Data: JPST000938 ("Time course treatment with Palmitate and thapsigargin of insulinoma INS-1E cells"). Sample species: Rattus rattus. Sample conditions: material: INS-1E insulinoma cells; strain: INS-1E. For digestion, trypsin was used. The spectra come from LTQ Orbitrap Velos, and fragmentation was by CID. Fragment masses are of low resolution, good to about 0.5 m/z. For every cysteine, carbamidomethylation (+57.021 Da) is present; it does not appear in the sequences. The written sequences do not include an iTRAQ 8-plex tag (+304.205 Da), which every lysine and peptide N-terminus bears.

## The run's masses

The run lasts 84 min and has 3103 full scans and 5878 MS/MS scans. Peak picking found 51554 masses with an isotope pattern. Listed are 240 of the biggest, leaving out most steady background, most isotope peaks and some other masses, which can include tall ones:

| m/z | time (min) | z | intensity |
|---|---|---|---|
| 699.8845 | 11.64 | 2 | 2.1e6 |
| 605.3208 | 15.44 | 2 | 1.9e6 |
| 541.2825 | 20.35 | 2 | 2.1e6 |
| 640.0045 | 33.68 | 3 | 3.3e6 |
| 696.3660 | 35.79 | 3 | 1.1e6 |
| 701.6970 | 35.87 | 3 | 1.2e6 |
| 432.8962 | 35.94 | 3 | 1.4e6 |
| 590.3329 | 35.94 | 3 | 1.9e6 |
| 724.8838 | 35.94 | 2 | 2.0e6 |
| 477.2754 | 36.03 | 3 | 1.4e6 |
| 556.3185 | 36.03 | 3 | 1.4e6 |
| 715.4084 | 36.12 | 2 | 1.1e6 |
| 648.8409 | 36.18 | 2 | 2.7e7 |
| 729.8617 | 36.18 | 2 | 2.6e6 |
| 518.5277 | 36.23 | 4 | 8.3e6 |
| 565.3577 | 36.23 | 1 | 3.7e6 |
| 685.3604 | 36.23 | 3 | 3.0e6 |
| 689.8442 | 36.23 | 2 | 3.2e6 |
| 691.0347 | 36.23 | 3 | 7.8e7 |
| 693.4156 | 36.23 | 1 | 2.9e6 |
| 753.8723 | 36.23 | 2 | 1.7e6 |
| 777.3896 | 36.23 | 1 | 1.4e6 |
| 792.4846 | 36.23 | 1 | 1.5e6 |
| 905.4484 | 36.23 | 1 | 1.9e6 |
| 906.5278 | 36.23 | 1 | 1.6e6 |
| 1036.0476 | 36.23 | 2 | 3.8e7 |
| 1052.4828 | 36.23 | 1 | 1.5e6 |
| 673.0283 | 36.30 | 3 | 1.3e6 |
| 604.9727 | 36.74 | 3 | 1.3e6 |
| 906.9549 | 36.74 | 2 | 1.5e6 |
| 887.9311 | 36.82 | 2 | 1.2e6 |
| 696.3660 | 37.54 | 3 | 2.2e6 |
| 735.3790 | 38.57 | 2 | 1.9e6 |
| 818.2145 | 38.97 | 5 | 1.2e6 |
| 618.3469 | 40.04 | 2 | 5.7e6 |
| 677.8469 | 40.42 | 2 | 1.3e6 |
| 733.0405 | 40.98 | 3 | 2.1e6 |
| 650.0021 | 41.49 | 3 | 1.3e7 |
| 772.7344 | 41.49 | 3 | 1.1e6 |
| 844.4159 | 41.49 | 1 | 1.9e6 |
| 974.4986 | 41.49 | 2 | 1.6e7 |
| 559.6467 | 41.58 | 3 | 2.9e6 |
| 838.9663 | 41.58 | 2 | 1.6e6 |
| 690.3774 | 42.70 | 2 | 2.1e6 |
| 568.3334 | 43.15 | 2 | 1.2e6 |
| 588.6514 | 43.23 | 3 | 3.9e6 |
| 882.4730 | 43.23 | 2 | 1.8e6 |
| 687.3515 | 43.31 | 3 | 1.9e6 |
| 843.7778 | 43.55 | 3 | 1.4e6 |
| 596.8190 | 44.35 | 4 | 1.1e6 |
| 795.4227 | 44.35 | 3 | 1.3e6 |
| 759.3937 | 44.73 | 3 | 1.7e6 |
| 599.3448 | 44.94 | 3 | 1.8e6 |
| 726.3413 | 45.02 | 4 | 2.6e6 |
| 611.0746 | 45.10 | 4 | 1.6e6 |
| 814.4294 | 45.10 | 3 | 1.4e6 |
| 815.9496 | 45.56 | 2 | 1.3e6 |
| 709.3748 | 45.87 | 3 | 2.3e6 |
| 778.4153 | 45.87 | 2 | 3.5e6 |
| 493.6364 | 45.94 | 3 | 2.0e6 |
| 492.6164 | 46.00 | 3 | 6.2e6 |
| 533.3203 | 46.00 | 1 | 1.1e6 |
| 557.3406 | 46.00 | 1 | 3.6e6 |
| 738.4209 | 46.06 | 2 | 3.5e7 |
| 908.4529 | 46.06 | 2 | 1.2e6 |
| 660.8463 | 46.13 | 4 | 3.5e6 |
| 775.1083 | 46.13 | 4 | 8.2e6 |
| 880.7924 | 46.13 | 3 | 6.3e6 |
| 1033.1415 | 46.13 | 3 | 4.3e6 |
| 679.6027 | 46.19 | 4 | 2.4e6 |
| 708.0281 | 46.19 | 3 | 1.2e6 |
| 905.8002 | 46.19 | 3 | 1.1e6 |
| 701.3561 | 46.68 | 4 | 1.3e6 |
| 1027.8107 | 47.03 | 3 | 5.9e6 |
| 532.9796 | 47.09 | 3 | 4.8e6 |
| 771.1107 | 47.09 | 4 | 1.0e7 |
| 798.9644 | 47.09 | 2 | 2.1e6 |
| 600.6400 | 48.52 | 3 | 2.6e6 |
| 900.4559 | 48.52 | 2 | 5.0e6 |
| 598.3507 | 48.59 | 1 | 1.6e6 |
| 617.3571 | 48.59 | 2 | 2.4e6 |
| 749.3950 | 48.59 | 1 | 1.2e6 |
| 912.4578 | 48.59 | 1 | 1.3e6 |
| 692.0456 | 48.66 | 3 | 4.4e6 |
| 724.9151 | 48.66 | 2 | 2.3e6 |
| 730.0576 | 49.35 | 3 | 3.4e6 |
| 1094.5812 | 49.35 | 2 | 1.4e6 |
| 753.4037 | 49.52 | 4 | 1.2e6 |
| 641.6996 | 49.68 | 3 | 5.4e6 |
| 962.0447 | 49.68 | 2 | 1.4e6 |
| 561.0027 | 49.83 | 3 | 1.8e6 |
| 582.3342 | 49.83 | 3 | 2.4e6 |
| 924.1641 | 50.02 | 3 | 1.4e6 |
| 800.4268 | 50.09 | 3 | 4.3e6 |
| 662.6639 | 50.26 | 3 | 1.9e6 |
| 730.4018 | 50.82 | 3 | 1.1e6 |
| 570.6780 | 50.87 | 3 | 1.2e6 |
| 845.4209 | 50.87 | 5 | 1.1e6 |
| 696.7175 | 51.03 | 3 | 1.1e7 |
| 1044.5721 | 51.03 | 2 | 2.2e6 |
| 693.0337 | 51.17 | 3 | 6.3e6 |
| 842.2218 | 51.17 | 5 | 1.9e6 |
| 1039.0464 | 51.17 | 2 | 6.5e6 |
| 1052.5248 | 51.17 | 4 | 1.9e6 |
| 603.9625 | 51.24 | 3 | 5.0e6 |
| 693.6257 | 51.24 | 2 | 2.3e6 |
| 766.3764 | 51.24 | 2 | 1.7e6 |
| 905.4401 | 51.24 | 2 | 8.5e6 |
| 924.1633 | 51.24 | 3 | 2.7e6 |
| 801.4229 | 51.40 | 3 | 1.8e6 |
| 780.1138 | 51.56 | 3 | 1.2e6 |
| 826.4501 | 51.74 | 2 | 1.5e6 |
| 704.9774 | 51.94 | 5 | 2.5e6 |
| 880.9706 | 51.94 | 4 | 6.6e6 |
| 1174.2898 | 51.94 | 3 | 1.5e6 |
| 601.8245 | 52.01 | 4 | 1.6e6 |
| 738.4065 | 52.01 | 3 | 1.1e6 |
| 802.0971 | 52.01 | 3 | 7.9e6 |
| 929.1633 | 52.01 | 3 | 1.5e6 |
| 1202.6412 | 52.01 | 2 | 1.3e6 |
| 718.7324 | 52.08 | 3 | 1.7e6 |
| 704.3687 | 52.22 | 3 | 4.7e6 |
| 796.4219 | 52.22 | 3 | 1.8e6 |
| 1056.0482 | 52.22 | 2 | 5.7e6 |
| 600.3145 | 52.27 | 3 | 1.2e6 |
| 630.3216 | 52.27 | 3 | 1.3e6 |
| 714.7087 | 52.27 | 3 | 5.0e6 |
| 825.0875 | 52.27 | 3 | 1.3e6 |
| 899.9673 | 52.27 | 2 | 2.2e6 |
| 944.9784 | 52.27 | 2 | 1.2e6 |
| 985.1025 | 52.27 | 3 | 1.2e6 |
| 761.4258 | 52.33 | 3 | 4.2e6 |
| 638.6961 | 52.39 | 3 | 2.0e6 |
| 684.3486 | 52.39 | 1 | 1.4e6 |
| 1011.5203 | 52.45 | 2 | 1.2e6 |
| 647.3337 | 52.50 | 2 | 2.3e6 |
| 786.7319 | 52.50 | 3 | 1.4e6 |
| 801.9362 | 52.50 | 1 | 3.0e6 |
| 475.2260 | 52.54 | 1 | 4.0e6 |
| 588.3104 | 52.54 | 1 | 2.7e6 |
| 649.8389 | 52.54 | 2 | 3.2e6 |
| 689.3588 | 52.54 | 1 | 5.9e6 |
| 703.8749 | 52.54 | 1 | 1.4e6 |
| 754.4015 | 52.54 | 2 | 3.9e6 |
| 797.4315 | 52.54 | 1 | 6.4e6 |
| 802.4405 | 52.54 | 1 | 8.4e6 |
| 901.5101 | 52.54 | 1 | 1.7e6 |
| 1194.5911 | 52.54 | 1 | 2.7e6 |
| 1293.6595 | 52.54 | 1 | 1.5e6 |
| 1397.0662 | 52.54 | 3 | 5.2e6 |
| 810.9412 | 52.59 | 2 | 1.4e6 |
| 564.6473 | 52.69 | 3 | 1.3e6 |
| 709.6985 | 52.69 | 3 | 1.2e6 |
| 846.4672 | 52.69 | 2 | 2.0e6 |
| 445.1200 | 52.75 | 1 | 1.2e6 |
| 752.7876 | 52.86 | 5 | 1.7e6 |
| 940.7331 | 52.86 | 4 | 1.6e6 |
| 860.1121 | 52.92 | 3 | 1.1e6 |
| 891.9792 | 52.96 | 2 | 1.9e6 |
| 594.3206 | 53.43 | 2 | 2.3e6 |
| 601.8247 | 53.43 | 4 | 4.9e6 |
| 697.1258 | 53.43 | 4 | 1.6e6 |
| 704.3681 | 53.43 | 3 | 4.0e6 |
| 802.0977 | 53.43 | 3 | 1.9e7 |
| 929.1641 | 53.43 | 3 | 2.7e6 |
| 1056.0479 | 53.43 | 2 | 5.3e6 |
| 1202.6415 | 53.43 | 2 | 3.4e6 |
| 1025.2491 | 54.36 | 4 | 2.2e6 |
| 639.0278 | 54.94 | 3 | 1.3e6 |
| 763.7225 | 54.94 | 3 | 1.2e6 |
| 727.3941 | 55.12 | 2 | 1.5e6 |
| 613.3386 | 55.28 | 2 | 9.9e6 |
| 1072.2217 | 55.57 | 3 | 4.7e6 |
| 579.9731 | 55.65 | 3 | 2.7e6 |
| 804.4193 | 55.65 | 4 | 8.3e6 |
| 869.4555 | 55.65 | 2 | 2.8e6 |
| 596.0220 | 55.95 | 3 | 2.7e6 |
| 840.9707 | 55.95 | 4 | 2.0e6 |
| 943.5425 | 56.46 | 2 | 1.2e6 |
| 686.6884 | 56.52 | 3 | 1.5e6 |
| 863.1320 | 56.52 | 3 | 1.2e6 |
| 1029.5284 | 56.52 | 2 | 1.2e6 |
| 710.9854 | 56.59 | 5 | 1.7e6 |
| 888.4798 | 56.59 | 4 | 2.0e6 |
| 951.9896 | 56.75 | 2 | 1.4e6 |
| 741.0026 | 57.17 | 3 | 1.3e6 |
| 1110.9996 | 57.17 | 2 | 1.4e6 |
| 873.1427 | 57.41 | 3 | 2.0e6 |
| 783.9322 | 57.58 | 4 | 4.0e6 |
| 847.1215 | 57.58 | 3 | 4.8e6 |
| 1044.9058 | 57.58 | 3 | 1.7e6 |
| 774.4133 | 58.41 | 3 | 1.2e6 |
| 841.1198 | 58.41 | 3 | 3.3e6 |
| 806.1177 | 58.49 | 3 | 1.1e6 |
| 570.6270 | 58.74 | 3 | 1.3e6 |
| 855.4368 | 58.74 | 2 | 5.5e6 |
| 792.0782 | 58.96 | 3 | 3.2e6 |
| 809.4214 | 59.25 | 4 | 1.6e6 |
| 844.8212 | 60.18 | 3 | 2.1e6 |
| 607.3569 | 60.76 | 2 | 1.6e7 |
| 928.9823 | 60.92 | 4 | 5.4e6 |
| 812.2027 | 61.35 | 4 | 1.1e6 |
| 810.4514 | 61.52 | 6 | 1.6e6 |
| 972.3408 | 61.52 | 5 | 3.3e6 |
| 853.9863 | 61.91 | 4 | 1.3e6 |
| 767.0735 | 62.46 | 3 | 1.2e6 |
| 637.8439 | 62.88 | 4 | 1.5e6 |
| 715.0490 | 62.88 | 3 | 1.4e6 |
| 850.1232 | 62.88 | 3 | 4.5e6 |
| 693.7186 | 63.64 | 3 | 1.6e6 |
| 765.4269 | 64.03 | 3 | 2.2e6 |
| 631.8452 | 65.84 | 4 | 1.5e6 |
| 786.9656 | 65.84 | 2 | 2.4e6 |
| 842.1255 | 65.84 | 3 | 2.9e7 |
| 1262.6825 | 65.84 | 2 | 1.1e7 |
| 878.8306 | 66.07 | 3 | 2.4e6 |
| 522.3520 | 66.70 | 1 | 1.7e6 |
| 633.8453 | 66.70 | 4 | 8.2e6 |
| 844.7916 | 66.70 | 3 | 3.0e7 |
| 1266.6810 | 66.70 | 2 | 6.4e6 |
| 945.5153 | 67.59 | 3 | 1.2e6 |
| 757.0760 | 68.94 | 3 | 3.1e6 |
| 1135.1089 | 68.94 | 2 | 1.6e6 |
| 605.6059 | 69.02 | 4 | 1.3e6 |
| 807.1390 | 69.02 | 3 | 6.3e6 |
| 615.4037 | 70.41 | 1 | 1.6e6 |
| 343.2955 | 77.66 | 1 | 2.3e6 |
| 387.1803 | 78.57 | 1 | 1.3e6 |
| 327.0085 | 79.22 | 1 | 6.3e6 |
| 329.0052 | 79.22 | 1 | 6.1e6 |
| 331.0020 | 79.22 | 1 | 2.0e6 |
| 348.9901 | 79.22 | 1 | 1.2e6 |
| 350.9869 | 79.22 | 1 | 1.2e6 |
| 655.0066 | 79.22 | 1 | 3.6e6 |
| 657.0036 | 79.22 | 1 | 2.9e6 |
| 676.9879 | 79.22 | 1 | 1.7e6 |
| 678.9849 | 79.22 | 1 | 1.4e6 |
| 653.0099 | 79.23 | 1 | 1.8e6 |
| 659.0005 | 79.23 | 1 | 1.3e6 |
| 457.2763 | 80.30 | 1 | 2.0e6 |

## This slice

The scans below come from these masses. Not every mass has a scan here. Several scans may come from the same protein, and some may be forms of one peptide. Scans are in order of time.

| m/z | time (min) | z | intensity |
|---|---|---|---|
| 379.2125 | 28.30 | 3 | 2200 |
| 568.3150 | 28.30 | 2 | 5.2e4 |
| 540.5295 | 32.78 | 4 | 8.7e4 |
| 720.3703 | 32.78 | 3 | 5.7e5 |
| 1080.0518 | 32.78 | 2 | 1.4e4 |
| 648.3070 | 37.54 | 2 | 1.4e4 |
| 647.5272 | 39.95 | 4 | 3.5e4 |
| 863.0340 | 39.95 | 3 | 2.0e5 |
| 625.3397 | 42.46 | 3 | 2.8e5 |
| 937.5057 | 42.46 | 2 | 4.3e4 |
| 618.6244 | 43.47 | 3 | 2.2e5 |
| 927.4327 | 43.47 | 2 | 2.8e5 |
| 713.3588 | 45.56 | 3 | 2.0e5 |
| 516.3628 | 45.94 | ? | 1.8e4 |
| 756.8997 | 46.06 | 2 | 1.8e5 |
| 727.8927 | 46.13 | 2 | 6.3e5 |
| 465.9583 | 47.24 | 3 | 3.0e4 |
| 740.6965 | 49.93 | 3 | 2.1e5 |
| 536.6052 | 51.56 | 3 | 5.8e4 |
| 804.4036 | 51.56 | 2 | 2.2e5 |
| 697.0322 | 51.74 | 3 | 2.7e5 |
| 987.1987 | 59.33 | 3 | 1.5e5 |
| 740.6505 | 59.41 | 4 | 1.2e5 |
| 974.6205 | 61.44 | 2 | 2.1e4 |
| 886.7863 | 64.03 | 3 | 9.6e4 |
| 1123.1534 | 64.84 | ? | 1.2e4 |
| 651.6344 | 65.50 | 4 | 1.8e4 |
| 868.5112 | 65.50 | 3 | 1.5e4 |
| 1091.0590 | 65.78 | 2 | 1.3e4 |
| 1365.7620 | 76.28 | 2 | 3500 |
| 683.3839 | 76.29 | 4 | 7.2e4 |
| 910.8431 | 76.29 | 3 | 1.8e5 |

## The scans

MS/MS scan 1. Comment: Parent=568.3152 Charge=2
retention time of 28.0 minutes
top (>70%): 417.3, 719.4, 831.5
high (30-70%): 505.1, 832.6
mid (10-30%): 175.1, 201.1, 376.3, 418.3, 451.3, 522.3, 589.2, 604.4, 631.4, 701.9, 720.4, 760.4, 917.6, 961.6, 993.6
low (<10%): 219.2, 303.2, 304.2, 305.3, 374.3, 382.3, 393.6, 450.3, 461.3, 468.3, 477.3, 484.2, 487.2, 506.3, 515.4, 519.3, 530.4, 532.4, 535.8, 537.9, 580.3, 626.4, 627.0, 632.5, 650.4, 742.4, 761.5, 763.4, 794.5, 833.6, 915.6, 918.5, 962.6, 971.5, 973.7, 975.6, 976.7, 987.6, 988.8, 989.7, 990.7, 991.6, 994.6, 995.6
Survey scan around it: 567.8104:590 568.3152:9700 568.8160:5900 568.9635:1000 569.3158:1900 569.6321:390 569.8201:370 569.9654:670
Peaks accounted for: 175.1 -> y1, 304.2 -> y2, 376.3 -> b1, 417.3 -> y3, 418.3 -> y3 M+1, 477.3 -> a2, 505.1 -> b2, 506.3 -> b2 M+1, 515.4 -> y4-NH3, 532.4 -> y4, 604.4 -> b3, 631.4 -> y5, 632.5 -> y5 M+1, 719.4 -> b4, 720.4 -> b4 M+1, 742.4 -> y6-H2O, 760.4 -> y6, 761.5 -> y6 M+1, 961.6 -> b6, 962.6 -> b6 M+1
ID: AEVDLER
Confidence: 0.90

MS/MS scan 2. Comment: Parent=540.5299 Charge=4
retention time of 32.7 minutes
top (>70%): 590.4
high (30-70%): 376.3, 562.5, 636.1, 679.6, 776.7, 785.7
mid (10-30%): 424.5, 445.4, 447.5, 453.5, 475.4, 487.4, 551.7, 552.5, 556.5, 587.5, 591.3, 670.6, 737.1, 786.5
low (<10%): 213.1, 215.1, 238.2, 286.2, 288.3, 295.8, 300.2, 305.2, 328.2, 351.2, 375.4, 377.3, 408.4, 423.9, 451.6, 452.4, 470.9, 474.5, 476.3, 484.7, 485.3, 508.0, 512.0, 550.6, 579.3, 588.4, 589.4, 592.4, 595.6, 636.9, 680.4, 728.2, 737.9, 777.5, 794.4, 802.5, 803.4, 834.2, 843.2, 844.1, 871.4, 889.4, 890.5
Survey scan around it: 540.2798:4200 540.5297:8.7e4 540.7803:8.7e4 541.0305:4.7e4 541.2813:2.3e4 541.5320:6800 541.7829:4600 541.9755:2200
Peaks accounted for: 376.3 -> b1, 377.3 -> b1 M+1, 424.5 -> y12+++, 445.4 -> b6++, 453.5 -> y13+++, 475.4 -> b2, 476.3 -> b2 M+1, 487.4 -> y9++, 551.7 -> y10++, 562.5 -> a3 or y16+++, 587.5 -> y11++, 590.4 -> b3, 591.3 -> b3 M+1, 636.1 -> y12++, 670.6 -> y13-H2O++, 679.6 -> y13++, 737.1 -> y14++, 776.7 -> y15-H2O++, 785.7 -> y15++, 802.5 -> b5, 803.4 -> b5 M+1, 843.2 -> y16++, 889.4 -> b6, 890.5 -> b6 M+1
ID: AVDPDSPAEASGLRAQDR
Confidence: 0.99

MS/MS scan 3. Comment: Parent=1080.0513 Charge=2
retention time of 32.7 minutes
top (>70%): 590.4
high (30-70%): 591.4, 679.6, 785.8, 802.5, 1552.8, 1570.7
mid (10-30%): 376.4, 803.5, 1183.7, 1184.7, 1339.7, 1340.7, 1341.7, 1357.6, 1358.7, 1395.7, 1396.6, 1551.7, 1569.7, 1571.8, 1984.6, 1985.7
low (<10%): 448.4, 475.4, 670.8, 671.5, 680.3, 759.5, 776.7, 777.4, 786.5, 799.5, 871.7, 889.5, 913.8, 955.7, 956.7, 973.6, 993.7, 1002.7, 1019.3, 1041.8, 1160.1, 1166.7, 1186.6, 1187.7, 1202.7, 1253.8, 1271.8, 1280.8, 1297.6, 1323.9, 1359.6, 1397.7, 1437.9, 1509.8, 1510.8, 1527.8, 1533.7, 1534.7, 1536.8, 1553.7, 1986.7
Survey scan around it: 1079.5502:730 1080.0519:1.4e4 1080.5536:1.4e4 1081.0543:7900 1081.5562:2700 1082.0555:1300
The same neutral mass as scan 2, at another charge and at about the same time. Shared peaks include that scan's b1, b2, b3, b5, b6, y13++ and y15++.
Peaks accounted for: 376.4 -> b1, 475.4 -> b2, 590.4 -> b3, 591.4 -> b3 M+1, 679.6 -> y13++, 776.7 -> y15-H2O++, 785.8 -> y15++, 802.5 -> b5, 803.5 -> b5 M+1, 889.5 -> b6, 973.6 -> y9, 1186.6 -> b9, 1339.7 -> y13-H2O, 1340.7 -> y13-NH3, 1341.7 -> y13-NH3 M+1, 1357.6 -> y13, 1358.7 -> y13 M+1, 1551.7 -> y15-H2O, 1552.8 -> y15-NH3, 1553.7 -> y15-NH3 M+1, 1569.7 -> y15
ID: AVDPDSPAEASGLRAQDR
Confidence: 0.90

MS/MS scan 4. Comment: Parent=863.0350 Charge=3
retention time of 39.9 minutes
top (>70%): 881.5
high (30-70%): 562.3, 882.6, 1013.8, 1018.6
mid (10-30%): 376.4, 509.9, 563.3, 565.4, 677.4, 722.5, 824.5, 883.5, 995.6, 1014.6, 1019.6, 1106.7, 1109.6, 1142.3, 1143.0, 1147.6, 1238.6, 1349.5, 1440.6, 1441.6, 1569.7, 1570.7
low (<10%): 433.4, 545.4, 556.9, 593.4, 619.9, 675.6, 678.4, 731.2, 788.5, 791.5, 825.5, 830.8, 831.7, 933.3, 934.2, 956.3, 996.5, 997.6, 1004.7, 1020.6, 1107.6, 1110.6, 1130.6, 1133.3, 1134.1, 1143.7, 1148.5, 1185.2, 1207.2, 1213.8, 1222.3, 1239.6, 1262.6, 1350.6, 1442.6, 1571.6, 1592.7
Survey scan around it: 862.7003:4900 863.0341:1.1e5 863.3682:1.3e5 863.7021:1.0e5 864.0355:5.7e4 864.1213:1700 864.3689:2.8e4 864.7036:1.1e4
Peaks accounted for: 376.4 -> b1, 433.4 -> b2, 509.9 -> y8++, 545.4 -> y4-NH3, 562.3 -> y4, 563.3 -> y4 M+1, 565.4 -> a3, 593.4 -> b3, 675.6 -> y11++, 677.4 -> y5, 678.4 -> y5 M+1, 722.5 -> b4, 824.5 -> y6, 825.5 -> y6 M+1, 881.5 -> y7, 882.6 -> y7 M+1, 956.3 -> b14++, 995.6 -> b6, 996.5 -> b6 M+1, 1013.8 -> b15++, 1018.6 -> y8, 1019.6 -> y8 M+1, 1106.7 -> y18++, 1109.6 -> b7, 1110.6 -> b7 M+1, 1130.6 -> y9-NH3, 1147.6 -> y9, 1148.5 -> y9 M+1, 1207.2 -> b18++, 1238.6 -> b8, 1239.6 -> b8 M+1, 1262.6 -> y10, 1349.5 -> y11, 1350.6 -> y11 M+1, 1440.6 -> b10, 1441.6 -> b10 M+1, 1569.7 -> b11, 1570.7 -> b11 M+1, 1592.7 -> y13
ID: AGCECLNESDEHGFDNCLR
Confidence: 0.99

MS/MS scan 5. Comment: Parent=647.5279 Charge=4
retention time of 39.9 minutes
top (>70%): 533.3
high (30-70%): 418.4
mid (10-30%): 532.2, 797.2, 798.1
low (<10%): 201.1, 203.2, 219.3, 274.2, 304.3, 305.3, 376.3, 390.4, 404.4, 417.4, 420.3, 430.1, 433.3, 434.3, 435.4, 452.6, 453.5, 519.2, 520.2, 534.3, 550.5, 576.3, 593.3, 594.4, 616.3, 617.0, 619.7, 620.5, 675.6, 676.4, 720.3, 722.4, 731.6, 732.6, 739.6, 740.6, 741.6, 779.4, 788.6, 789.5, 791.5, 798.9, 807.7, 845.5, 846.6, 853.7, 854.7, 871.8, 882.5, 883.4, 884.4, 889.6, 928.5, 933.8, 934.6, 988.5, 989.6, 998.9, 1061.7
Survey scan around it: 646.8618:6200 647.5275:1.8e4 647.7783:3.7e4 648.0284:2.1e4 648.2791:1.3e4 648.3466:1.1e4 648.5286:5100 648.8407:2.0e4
Same neutral mass as scan 4, in a different charge state and at about the same time. Shared peaks include that scan's b1, b2, b3 and b4.
Peaks accounted for: 376.3 -> b1, 433.3 -> b2, 593.3 -> b3, 594.4 -> b3 M+1, 617.0 -> y15-H2O+++ or y15-NH3+++, 722.4 -> b4, 797.2 -> y13++
ID: AGCECLNESDEHGFDNCLR
Confidence: 0.90

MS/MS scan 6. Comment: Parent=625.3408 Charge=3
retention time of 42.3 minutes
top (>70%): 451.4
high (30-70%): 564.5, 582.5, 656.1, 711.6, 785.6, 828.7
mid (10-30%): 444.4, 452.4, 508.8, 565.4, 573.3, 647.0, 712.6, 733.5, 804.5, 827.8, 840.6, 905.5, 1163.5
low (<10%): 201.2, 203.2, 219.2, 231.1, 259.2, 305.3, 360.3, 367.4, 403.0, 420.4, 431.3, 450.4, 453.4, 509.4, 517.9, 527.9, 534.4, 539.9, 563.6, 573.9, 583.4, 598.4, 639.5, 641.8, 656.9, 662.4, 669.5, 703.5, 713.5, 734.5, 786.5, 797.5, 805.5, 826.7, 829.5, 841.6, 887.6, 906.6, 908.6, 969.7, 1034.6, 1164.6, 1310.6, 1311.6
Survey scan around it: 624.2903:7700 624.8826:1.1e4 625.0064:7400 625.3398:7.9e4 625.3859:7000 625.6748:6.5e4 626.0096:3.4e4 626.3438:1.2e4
Peaks accounted for: 403.0 -> b6++, 420.4 -> b1, 444.4 -> b7-H2O++, 451.4 -> y1, 452.4 -> y1 M+1, 508.8 -> b8-H2O++, 517.9 -> b8++, 534.4 -> b2, 564.5 -> y2, 565.4 -> y2 M+1, 573.3 -> b9-H2O++, 582.5 -> b9++, 647.0 -> b10-H2O++, 656.1 -> b10++, 662.4 -> b4, 703.5 -> b11-H2O++, 711.6 -> y3, 733.5 -> b5, 734.5 -> b5 M+1, 804.5 -> b6, 805.5 -> b6 M+1, 840.6 -> y4, 841.6 -> y4 M+1, 887.6 -> b7-H2O, 905.5 -> b7, 906.6 -> b7 M+1, 969.7 -> y5, 1034.6 -> b8, 1163.5 -> b9, 1164.6 -> b9 M+1, 1310.6 -> b10, 1311.6 -> b10 M+1
ID: DNAGAATEEFIK
Confidence: 0.99

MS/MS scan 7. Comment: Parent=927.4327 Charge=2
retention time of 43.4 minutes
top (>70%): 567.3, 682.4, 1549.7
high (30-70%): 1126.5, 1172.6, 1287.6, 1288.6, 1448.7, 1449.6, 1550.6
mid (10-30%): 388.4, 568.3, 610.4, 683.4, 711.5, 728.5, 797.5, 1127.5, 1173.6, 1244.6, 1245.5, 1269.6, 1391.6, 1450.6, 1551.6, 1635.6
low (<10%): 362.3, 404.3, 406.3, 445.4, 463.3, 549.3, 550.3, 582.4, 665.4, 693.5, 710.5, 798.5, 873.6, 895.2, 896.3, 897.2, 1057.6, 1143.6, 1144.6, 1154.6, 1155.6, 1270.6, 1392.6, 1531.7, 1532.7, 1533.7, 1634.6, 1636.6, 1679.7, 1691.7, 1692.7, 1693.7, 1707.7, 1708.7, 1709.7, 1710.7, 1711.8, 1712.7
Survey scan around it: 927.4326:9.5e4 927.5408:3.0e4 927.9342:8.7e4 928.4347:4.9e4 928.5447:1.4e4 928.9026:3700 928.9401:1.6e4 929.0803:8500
Peaks accounted for: 404.3 -> y3, 406.3 -> b1, 445.4 -> b2-H2O, 463.3 -> b2, 549.3 -> y4-H2O, 567.3 -> y4, 568.3 -> y4 M+1, 582.4 -> a3, 610.4 -> b3, 665.4 -> y5-NH3, 682.4 -> y5, 693.5 -> b4-H2O, 711.5 -> b4, 797.5 -> y6, 798.5 -> y6 M+1, 1057.6 -> b6, 1126.5 -> y8-NH3, 1127.5 -> y8-NH3 M+1, 1143.6 -> y8, 1154.6 -> b7-H2O, 1172.6 -> b7, 1173.6 -> b7 M+1, 1244.6 -> y9, 1245.5 -> y9 M+1, 1269.6 -> b8-H2O, 1287.6 -> b8, 1288.6 -> b8 M+1, 1391.6 -> y10, 1392.6 -> y10 M+1, 1448.7 -> y11, 1449.6 -> y11 M+1, 1679.7 -> b11
ID: TGFTW(diox)QDDYTQR
Confidence: 0.80

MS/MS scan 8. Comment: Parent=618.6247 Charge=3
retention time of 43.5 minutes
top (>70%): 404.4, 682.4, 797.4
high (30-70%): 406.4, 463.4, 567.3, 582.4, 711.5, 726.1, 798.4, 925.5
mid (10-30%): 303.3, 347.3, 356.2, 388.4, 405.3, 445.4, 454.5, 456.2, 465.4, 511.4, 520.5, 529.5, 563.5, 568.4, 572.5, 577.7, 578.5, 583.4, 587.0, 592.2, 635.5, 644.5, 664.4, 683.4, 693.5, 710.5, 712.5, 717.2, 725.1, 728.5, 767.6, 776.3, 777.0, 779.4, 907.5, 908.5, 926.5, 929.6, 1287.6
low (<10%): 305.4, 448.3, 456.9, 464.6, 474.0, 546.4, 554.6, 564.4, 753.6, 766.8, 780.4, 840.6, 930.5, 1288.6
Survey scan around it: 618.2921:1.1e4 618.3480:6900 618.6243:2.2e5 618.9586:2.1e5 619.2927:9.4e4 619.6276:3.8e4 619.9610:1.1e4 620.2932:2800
Peaks accounted for: 303.3 -> y2, 404.4 -> y3, 405.3 -> y3 M+1, 406.4 -> b1, 445.4 -> b2-H2O, 454.5 -> y7-H2O++, 463.4 -> b2 or y7++, 520.5 -> b6-H2O++, 529.5 -> b6++, 563.5 -> y8-H2O++, 567.3 -> y4, 568.4 -> y4 M+1, 572.5 -> y8++, 582.4 -> a3, 587.0 -> b7++, 635.5 -> b8-H2O++, 644.5 -> b8++, 664.4 -> y5-H2O, 682.4 -> y5, 683.4 -> y5 M+1, 693.5 -> b4-H2O, 711.5 -> b4, 712.5 -> b4 M+1, 717.2 -> b9-H2O++, 725.1 -> y11++, 726.1 -> b9++, 767.6 -> b10-H2O++, 779.4 -> y6-H2O, 780.4 -> y6-H2O M+1, 797.4 -> y6, 798.4 -> y6 M+1, 840.6 -> b11++, 907.5 -> y7-H2O, 908.5 -> y7-NH3, 925.5 -> y7, 926.5 -> y7 M+1, 929.6 -> b5, 930.5 -> b5 M+1, 1287.6 -> b8, 1288.6 -> b8 M+1
ID: TGFTW(diox)QDDYTQR
Confidence: 0.90

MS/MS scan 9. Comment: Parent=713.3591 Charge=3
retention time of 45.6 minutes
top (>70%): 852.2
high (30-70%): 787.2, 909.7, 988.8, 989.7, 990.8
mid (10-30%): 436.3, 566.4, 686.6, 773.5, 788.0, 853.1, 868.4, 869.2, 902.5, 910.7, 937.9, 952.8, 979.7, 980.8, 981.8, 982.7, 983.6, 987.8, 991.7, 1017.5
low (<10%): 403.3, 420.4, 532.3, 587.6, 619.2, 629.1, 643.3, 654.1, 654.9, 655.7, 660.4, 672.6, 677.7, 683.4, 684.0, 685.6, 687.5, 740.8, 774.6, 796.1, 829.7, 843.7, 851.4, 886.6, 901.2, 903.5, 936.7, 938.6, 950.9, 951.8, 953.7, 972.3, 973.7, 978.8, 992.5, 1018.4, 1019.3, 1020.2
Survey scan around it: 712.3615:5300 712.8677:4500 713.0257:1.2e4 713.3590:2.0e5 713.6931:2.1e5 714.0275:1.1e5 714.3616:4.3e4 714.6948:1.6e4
Peaks accounted for: 532.3 -> y5, 619.2 -> b3, 660.4 -> y6, 773.5 -> y7, 774.6 -> y7 M+1, 852.2 -> b13++, 902.5 -> b14++
ID: QEGHASPCPPLQPVSVM
Confidence: 0.30

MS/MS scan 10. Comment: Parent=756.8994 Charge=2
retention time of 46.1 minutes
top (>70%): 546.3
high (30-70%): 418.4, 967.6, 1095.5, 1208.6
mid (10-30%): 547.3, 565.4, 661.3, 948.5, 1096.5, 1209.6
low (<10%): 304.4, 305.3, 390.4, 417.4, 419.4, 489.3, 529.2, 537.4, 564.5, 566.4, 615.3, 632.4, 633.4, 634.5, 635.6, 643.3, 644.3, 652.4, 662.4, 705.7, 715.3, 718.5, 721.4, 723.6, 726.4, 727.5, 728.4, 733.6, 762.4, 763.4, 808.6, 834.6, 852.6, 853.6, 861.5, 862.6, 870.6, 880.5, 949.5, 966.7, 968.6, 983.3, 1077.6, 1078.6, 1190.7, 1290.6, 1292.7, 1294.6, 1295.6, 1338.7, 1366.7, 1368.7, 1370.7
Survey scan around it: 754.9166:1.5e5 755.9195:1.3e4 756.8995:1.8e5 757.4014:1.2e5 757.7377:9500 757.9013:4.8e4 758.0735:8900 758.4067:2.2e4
Peaks accounted for: 304.4 -> y2, 390.4 -> a1, 418.4 -> b1, 419.4 -> b1 M+1, 489.3 -> y4, 529.2 -> y5-NH3, 537.4 -> a2, 546.3 -> y5, 547.3 -> y5 M+1, 565.4 -> b2, 566.4 -> b2 M+1, 634.5 -> b3-H2O, 635.6 -> b3-H2O M+1, 643.3 -> y6-H2O, 652.4 -> b3, 661.3 -> y6, 662.4 -> y6 M+1, 723.6 -> a4, 733.6 -> b4-H2O, 762.4 -> y7, 763.4 -> y7 M+1, 834.6 -> b5-H2O, 852.6 -> b5, 853.6 -> b5 M+1, 861.5 -> y8, 862.6 -> y8 M+1, 948.5 -> y9, 967.6 -> b6, 968.6 -> b6 M+1, 1077.6 -> y10-H2O, 1095.5 -> y10, 1096.5 -> y10 M+1, 1338.7 -> b10
ID: IFSVTN(deam)GGQER
Confidence: 0.99

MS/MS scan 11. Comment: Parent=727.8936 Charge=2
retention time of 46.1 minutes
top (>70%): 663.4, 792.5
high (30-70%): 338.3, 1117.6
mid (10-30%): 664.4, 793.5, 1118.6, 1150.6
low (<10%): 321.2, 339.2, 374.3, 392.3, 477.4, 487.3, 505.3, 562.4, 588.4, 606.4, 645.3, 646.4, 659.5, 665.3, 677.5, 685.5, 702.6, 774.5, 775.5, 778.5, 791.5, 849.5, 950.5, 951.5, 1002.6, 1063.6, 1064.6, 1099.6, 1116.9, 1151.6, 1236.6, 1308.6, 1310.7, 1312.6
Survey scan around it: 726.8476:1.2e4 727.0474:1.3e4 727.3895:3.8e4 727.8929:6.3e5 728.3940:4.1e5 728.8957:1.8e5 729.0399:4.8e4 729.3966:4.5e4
Peaks accounted for: 321.2 -> y2-NH3, 338.3 -> y2, 392.3 -> b1, 477.4 -> a2, 487.3 -> b2-H2O, 505.3 -> b2, 588.4 -> b3-H2O, 606.4 -> b3, 645.3 -> y5-H2O, 646.4 -> y5-NH3, 659.5 -> b4-H2O, 663.4 -> y5, 664.4 -> y5 M+1, 677.5 -> b4, 774.5 -> b5-H2O, 792.5 -> b5, 793.5 -> b5 M+1, 849.5 -> y7, 950.5 -> y8, 951.5 -> y8 M+1, 1002.6 -> b7, 1063.6 -> y9, 1064.6 -> y9 M+1, 1099.6 -> b8-H2O, 1117.6 -> b8, 1118.6 -> b8 M+1
ID: SITADPLDYR
Confidence: 0.99

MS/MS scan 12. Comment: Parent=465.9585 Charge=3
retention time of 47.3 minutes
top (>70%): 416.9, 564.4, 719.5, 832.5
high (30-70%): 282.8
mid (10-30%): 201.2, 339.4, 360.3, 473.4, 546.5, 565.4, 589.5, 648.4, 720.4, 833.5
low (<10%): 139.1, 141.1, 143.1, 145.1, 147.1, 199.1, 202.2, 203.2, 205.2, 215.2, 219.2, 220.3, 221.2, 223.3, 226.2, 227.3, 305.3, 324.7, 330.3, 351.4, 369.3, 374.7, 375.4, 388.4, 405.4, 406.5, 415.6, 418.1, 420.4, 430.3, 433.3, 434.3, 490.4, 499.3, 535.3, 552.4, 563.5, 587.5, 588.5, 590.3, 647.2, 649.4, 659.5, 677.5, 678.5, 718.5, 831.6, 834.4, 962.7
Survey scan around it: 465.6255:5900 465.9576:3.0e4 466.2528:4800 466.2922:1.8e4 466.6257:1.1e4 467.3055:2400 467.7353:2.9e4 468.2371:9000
Peaks accounted for: 282.8 -> y2++, 339.4 -> y3++, 351.4 -> b4-H2O++, 360.3 -> b4++, 374.7 -> y4++, 416.9 -> b5++, 433.3 -> y1-H2O, 473.4 -> b6++, 535.3 -> b2, 546.5 -> y2-H2O, 564.4 -> y2, 565.4 -> y2 M+1, 648.4 -> b3, 649.4 -> b3 M+1, 677.5 -> y3, 678.5 -> y3 M+1, 719.5 -> b4, 720.4 -> b4 M+1, 832.5 -> b5, 833.5 -> b5 M+1
ID: DDLALLK
Confidence: 0.50
Lower-ranked matches: DDIALLK [0.50]

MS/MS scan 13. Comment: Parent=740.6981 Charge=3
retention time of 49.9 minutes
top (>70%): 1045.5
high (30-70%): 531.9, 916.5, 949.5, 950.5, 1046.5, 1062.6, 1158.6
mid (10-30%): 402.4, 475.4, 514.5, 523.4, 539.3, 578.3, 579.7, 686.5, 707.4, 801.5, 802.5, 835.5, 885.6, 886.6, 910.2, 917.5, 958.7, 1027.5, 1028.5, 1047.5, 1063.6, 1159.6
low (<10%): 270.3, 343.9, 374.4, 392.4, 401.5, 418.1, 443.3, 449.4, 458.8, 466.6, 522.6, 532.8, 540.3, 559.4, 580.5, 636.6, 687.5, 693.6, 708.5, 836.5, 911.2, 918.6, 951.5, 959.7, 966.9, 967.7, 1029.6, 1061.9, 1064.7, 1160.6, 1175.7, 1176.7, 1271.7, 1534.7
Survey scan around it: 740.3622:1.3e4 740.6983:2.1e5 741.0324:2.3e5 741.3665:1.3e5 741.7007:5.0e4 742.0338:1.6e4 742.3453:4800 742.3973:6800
Peaks accounted for: 392.4 -> b1, 401.5 -> y6++, 402.4 -> y3, 449.4 -> b2, 458.8 -> y7++, 475.4 -> b6++, 514.5 -> y8-H2O++, 523.4 -> y8++, 531.9 -> b7++, 539.3 -> y4, 540.3 -> y4 M+1, 578.3 -> b3, 579.7 -> b8-H2O++ or y9++, 636.6 -> y10++, 686.5 -> y5, 687.5 -> y5 M+1, 693.6 -> y11++, 707.4 -> b4, 708.5 -> b4 M+1, 801.5 -> y6, 802.5 -> y6 M+1, 835.5 -> b5, 836.5 -> b5 M+1, 910.2 -> b13++, 916.5 -> y7, 917.5 -> y7 M+1, 949.5 -> b6, 950.5 -> b6 M+1, 966.9 -> b14++, 1027.5 -> y8-H2O, 1045.5 -> y8, 1046.5 -> y8 M+1, 1062.6 -> b7, 1063.6 -> b7 M+1, 1158.6 -> y9, 1159.6 -> y9 M+1, 1175.7 -> b8, 1176.7 -> b8 M+1, 1271.7 -> y10, 1534.7 -> b11
ID: SGEEQNLIEDDFHNLR
Confidence: 0.99

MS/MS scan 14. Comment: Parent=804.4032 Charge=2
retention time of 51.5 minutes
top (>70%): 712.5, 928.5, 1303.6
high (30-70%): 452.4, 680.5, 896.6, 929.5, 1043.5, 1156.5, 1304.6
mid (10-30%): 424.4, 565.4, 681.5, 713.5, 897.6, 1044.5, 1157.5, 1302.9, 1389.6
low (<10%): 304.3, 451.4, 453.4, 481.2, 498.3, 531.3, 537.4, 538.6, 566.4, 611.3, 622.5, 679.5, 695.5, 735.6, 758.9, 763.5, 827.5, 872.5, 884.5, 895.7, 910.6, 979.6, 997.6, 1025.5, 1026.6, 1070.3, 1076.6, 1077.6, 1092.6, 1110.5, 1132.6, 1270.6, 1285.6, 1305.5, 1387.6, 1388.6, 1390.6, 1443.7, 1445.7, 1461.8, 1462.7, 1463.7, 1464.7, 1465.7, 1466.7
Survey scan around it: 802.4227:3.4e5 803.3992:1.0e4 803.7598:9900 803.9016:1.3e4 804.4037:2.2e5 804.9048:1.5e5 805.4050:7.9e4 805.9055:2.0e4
Peaks accounted for: 424.4 -> a1, 452.4 -> b1, 453.4 -> b1 M+1, 481.2 -> y3-NH3, 498.3 -> y3, 537.4 -> a2, 565.4 -> b2, 566.4 -> b2 M+1, 611.3 -> y4, 680.5 -> b3, 681.5 -> b3 M+1, 712.5 -> y5, 713.5 -> y5 M+1, 763.5 -> b4-H2O, 827.5 -> y6, 896.6 -> b5, 897.6 -> b5 M+1, 910.6 -> y7-H2O, 928.5 -> y7, 929.5 -> y7 M+1, 979.6 -> b6-H2O, 997.6 -> b6, 1025.5 -> y8-H2O, 1043.5 -> y8, 1044.5 -> y8 M+1, 1092.6 -> b7-H2O, 1156.5 -> y9, 1157.5 -> y9 M+1, 1270.6 -> b8
ID: FLDTDTICYR
Confidence: 0.99

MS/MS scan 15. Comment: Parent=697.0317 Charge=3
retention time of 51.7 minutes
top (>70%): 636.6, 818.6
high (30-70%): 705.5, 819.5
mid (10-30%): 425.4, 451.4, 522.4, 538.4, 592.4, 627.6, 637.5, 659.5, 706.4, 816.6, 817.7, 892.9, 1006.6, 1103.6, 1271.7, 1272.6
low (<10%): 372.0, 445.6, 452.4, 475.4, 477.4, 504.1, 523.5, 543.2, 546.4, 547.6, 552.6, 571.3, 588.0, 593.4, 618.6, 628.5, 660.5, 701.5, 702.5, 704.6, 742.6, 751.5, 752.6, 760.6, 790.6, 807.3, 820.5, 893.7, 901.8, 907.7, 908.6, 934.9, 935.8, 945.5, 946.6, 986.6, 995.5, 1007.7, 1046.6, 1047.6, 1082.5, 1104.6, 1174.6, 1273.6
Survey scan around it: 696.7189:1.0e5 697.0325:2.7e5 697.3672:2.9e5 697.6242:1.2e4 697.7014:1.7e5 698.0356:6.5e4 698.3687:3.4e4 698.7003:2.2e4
Peaks accounted for: 425.4 -> y3, 477.4 -> b2, 522.4 -> b8++, 538.4 -> y4, 552.6 -> y9++, 588.0 -> y10++, 592.4 -> b3, 593.4 -> b3 M+1, 627.6 -> y11-H2O++, 636.6 -> y11++, 701.5 -> y5, 705.5 -> b4, 706.4 -> b4 M+1, 790.6 -> a5, 816.6 -> y6, 818.6 -> b5, 819.5 -> b5 M+1, 901.8 -> b14++, 945.5 -> y7, 946.6 -> y7 M+1, 986.6 -> b7, 1046.6 -> y8, 1047.6 -> y8 M+1, 1103.6 -> y9, 1104.6 -> y9 M+1, 1174.6 -> y10, 1271.7 -> y11, 1272.6 -> y11 M+1
ID: GDDLLPAGTEDYIHIR
Confidence: 0.99

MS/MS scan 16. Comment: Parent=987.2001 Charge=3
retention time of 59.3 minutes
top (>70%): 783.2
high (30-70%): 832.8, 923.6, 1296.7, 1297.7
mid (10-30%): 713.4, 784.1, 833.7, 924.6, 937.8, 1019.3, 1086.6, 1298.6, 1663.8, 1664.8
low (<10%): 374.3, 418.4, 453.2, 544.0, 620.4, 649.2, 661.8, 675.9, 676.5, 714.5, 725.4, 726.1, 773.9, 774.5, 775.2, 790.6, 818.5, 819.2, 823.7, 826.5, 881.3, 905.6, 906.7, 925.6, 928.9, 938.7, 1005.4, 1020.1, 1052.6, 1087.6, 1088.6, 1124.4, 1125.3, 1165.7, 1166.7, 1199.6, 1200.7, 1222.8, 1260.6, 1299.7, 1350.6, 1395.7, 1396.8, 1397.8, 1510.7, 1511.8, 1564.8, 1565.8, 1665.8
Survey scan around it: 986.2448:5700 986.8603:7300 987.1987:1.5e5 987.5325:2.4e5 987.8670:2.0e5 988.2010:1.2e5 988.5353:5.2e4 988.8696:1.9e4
Peaks accounted for: 418.4 -> b1, 544.0 -> y9++, 649.2 -> y11++, 675.9 -> b9++, 713.4 -> y6, 714.5 -> y6 M+1, 725.4 -> b10++, 783.2 -> b11++, 790.6 -> b4, 826.5 -> y7, 832.8 -> b12++, 881.3 -> b13++, 923.6 -> y8, 924.6 -> y8 M+1, 937.8 -> b14++, 1019.3 -> b15++ or y18-H2O++, 1052.6 -> b6, 1086.6 -> y9, 1087.6 -> y9 M+1, 1124.4 -> b17++, 1165.7 -> b7, 1166.7 -> b7 M+1, 1199.6 -> y10, 1200.7 -> y10 M+1, 1222.8 -> b8, 1296.7 -> y11, 1297.7 -> y11 M+1, 1350.6 -> b9, 1395.7 -> y12, 1396.8 -> y12 M+1, 1510.7 -> y13, 1511.8 -> y13 M+1, 1564.8 -> b11, 1565.8 -> b11 M+1, 1663.8 -> b12, 1664.8 -> b12 M+1
ID: LTRDDFLGQVDVPLYPLPTENPR
Confidence: 0.99

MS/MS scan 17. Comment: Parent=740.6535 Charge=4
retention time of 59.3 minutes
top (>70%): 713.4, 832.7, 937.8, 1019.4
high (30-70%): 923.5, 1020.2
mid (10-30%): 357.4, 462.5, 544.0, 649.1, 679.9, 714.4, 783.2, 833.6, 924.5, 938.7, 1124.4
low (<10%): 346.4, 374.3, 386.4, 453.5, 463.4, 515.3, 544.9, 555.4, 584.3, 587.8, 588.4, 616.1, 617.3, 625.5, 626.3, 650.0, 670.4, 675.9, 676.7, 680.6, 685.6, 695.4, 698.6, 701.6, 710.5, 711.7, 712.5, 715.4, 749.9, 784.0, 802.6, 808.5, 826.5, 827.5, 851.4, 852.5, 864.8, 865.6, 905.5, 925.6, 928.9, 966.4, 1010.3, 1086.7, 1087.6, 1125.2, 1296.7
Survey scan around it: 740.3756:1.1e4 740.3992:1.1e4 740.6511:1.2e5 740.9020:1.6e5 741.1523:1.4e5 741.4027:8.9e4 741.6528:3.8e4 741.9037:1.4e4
The same neutral mass as scan 16, in a different charge state and at about the same time. The peaks in common include that scan's b17++, y6, y7, y8, y9, y9++, y11 and y11++.
Peaks accounted for: 357.4 -> y6++, 462.5 -> y8++, 515.3 -> y4, 544.0 -> y9++, 616.1 -> y5, 617.3 -> y5 M+1, 649.1 -> y11++, 675.9 -> b9++, 695.4 -> y6-H2O, 713.4 -> y6, 714.4 -> y6 M+1, 783.2 -> b11++, 826.5 -> y7, 827.5 -> y7 M+1, 832.7 -> b12++, 923.5 -> y8, 924.5 -> y8 M+1, 937.8 -> b14++, 1019.4 -> b15++, 1086.7 -> y9, 1087.6 -> y9 M+1, 1124.4 -> b17++, 1296.7 -> y11
ID: LTRDDFLGQVDVPLYPLPTENPR
Confidence: 0.99

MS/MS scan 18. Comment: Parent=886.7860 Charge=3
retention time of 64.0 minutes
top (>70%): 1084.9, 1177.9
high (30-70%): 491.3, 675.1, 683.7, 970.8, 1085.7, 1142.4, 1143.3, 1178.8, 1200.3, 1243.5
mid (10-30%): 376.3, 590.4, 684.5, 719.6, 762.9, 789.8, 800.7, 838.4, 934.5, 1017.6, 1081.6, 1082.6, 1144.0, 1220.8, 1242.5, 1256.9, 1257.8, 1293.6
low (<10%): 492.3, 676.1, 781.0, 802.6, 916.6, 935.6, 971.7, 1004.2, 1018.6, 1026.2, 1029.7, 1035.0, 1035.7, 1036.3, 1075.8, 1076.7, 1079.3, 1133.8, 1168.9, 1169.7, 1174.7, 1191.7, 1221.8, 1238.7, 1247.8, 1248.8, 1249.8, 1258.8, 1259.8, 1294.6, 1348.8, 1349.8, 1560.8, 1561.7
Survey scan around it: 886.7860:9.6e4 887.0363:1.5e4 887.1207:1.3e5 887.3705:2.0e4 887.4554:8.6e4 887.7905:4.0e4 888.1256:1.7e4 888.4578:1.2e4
Peaks accounted for: 376.3 -> b1, 491.3 -> b2, 492.3 -> b2 M+1, 590.4 -> b3, 683.7 -> y10++, 719.6 -> b4, 789.8 -> y12++, 802.6 -> y6-NH3, 916.6 -> b6-H2O, 934.5 -> b6, 935.6 -> b6 M+1, 970.8 -> y15++, 1017.6 -> y8-NH3, 1018.6 -> y8-NH3 M+1, 1026.2 -> y16-H2O++, 1035.0 -> y16++, 1081.6 -> b7, 1082.6 -> b7 M+1, 1084.9 -> y17++, 1142.4 -> y18++, 1242.5 -> b18++, 1293.6 -> b9, 1294.6 -> b9 M+1, 1348.8 -> y10-NH3, 1349.8 -> y10-NH3 M+1
ID: ADVESQFPDW(diox)ISQFLLRDR
Confidence: 0.85

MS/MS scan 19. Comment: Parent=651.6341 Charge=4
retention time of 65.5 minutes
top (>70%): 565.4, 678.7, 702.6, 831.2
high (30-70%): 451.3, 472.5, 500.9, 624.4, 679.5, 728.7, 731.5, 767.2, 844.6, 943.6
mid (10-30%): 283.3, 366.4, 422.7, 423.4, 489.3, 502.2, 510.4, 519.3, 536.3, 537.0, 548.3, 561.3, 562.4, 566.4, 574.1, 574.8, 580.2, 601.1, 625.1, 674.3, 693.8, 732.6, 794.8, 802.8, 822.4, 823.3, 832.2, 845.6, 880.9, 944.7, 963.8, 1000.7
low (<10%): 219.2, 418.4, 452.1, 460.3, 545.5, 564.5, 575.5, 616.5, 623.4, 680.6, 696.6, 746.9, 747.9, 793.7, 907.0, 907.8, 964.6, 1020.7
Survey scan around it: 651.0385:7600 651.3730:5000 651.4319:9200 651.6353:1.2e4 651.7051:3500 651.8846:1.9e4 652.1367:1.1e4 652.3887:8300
Peaks accounted for: 283.3 -> y2++, 451.3 -> y1, 472.5 -> b6++, 510.4 -> y7++, 519.3 -> b2, 565.4 -> y2, 566.4 -> y2 M+1, 574.8 -> y8++, 624.4 -> y9++, 674.3 -> y10++, 678.7 -> y3 or b11++, 702.6 -> y11++, 728.7 -> b12++, 731.5 -> b4, 732.6 -> b4 M+1, 767.2 -> y12++, 802.8 -> y13++, 831.2 -> y14++, 844.6 -> b5, 845.6 -> b5 M+1, 907.0 -> b16++, 943.6 -> b6, 944.7 -> b6 M+1, 963.8 -> b17++, 1000.7 -> b7
ID: VDLVIVGAEGVVENGGIINK
Confidence: 0.99

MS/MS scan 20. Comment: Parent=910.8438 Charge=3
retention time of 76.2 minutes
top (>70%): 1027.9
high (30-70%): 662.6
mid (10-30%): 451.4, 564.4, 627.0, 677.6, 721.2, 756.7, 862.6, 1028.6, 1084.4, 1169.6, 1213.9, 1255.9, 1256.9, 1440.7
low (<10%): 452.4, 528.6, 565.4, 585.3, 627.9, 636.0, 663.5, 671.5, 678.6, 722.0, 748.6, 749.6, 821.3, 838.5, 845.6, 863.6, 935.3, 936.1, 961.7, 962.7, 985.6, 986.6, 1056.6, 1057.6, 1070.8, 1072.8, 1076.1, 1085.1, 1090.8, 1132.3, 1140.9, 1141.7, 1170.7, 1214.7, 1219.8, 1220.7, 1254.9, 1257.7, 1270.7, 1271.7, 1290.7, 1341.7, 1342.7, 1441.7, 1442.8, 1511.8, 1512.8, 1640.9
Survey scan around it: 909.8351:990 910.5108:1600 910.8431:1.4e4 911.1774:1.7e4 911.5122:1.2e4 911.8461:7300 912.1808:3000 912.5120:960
Peaks accounted for: 451.4 -> y1, 452.4 -> y1 M+1, 564.4 -> y2, 565.4 -> y2 M+1, 662.6 -> b9-H2O++, 671.5 -> b9++, 677.6 -> y3, 678.6 -> y3 M+1, 721.2 -> b10++, 748.6 -> y4, 749.6 -> y4 M+1, 756.7 -> b11++, 838.5 -> b4, 845.6 -> y5-NH3, 862.6 -> y5, 863.6 -> y5 M+1, 961.7 -> y6, 962.7 -> y6 M+1, 985.6 -> b5, 986.6 -> b5 M+1, 1027.9 -> b16++, 1056.6 -> b6, 1057.6 -> b6 M+1, 1084.4 -> b17++, 1085.1 -> y17++, 1090.8 -> y7, 1140.9 -> b18++, 1169.6 -> b7, 1170.7 -> b7 M+1, 1219.8 -> y8, 1220.7 -> y8 M+1, 1270.7 -> b8, 1271.7 -> b8 M+1, 1290.7 -> y9, 1341.7 -> b9, 1342.7 -> b9 M+1, 1440.7 -> b10, 1441.7 -> b10 M+1, 1511.8 -> b11, 1512.8 -> b11 M+1, 1640.9 -> b12
ID: EQFEFALTAVAEEVNAILK
Confidence: 0.99

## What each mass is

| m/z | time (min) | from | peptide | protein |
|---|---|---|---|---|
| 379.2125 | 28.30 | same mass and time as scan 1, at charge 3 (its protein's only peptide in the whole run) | AEVDLER | Cxxc1 (rests on one peptide) |
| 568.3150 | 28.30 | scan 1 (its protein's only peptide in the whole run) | AEVDLER | Cxxc1 (rests on one peptide) |
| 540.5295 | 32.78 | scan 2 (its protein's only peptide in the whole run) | AVDPDSPAEASGLRAQDR | Nherf1 (rests on one peptide) |
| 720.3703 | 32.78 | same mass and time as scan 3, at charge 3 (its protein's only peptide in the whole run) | AVDPDSPAEASGLRAQDR | Nherf1 (rests on one peptide) |
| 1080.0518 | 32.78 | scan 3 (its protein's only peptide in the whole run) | AVDPDSPAEASGLRAQDR | Nherf1 (rests on one peptide) |
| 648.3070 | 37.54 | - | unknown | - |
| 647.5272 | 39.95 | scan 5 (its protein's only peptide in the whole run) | AGCECLNESDEHGFDNCLR | Txnl1 (rests on one peptide) |
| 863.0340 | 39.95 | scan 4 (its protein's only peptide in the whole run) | AGCECLNESDEHGFDNCLR | Txnl1 (rests on one peptide) |
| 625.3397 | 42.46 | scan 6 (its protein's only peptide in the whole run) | DNAGAATEEFIK | Aldoc (rests on one peptide) |
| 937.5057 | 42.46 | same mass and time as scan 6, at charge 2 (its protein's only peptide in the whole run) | DNAGAATEEFIK | Aldoc (rests on one peptide) |
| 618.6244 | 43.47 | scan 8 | TGFTW(diox)QDDYTQR | Ptprn2 |
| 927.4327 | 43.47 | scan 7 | TGFTW(diox)QDDYTQR (uncertain) | Ptprn2, if the peptide is right |
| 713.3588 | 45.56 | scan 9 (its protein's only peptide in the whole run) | QEGHASPCPPLQPVSVM (only a guess) | Ccni, if the peptide is right (rests on one peptide) |
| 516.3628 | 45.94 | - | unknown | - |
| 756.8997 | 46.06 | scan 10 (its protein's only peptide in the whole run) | IFSVTN(deam)GGQER | Maoa (rests on one peptide) |
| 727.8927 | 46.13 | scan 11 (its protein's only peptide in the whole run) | SITADPLDYR | Nup98 (rests on one peptide) |
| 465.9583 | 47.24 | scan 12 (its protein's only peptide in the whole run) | DDLALLK (I or L uncertain) | Supv3l1 (rests on one peptide) |
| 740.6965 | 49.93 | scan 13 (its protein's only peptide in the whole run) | SGEEQNLIEDDFHNLR | Muc13 (rests on one peptide) |
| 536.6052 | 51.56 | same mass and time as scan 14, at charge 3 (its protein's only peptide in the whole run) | FLDTDTICYR | Atpaf2 (rests on one peptide) |
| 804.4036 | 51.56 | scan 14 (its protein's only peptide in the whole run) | FLDTDTICYR | Atpaf2 (rests on one peptide) |
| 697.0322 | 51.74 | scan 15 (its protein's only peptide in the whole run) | GDDLLPAGTEDYIHIR | Eif1 (rests on one peptide) |
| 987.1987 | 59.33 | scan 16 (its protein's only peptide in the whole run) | LTRDDFLGQVDVPLYPLPTENPR | Nedd4 (rests on one peptide) |
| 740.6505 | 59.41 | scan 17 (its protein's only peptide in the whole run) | LTRDDFLGQVDVPLYPLPTENPR | Nedd4 (rests on one peptide) |
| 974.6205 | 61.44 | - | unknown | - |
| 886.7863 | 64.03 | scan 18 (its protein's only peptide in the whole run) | ADVESQFPDW(diox)ISQFLLRDR | Sun2 (rests on one peptide) |
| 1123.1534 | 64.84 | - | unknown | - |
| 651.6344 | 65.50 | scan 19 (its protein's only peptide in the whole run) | VDLVIVGAEGVVENGGIINK | Eif2b1 (rests on one peptide) |
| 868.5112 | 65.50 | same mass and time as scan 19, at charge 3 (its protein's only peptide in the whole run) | VDLVIVGAEGVVENGGIINK | Eif2b1 (rests on one peptide) |
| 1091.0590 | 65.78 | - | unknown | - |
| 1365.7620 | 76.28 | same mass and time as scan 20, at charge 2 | EQFEFALTAVAEEVNAILK | Ptprn2 |
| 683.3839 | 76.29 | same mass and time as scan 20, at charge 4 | EQFEFALTAVAEEVNAILK | Ptprn2 |
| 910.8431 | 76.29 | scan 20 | EQFEFALTAVAEEVNAILK | Ptprn2 |

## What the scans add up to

- Scans 8 and 20: 2 peptides of Receptor-type tyrosine-protein phosphatase N2 (Ptprn2, Q63475, Rattus norvegicus). These scans cover residues 91-102 and 982-1000 of its 1004 residues. Scan 7 may belong here too.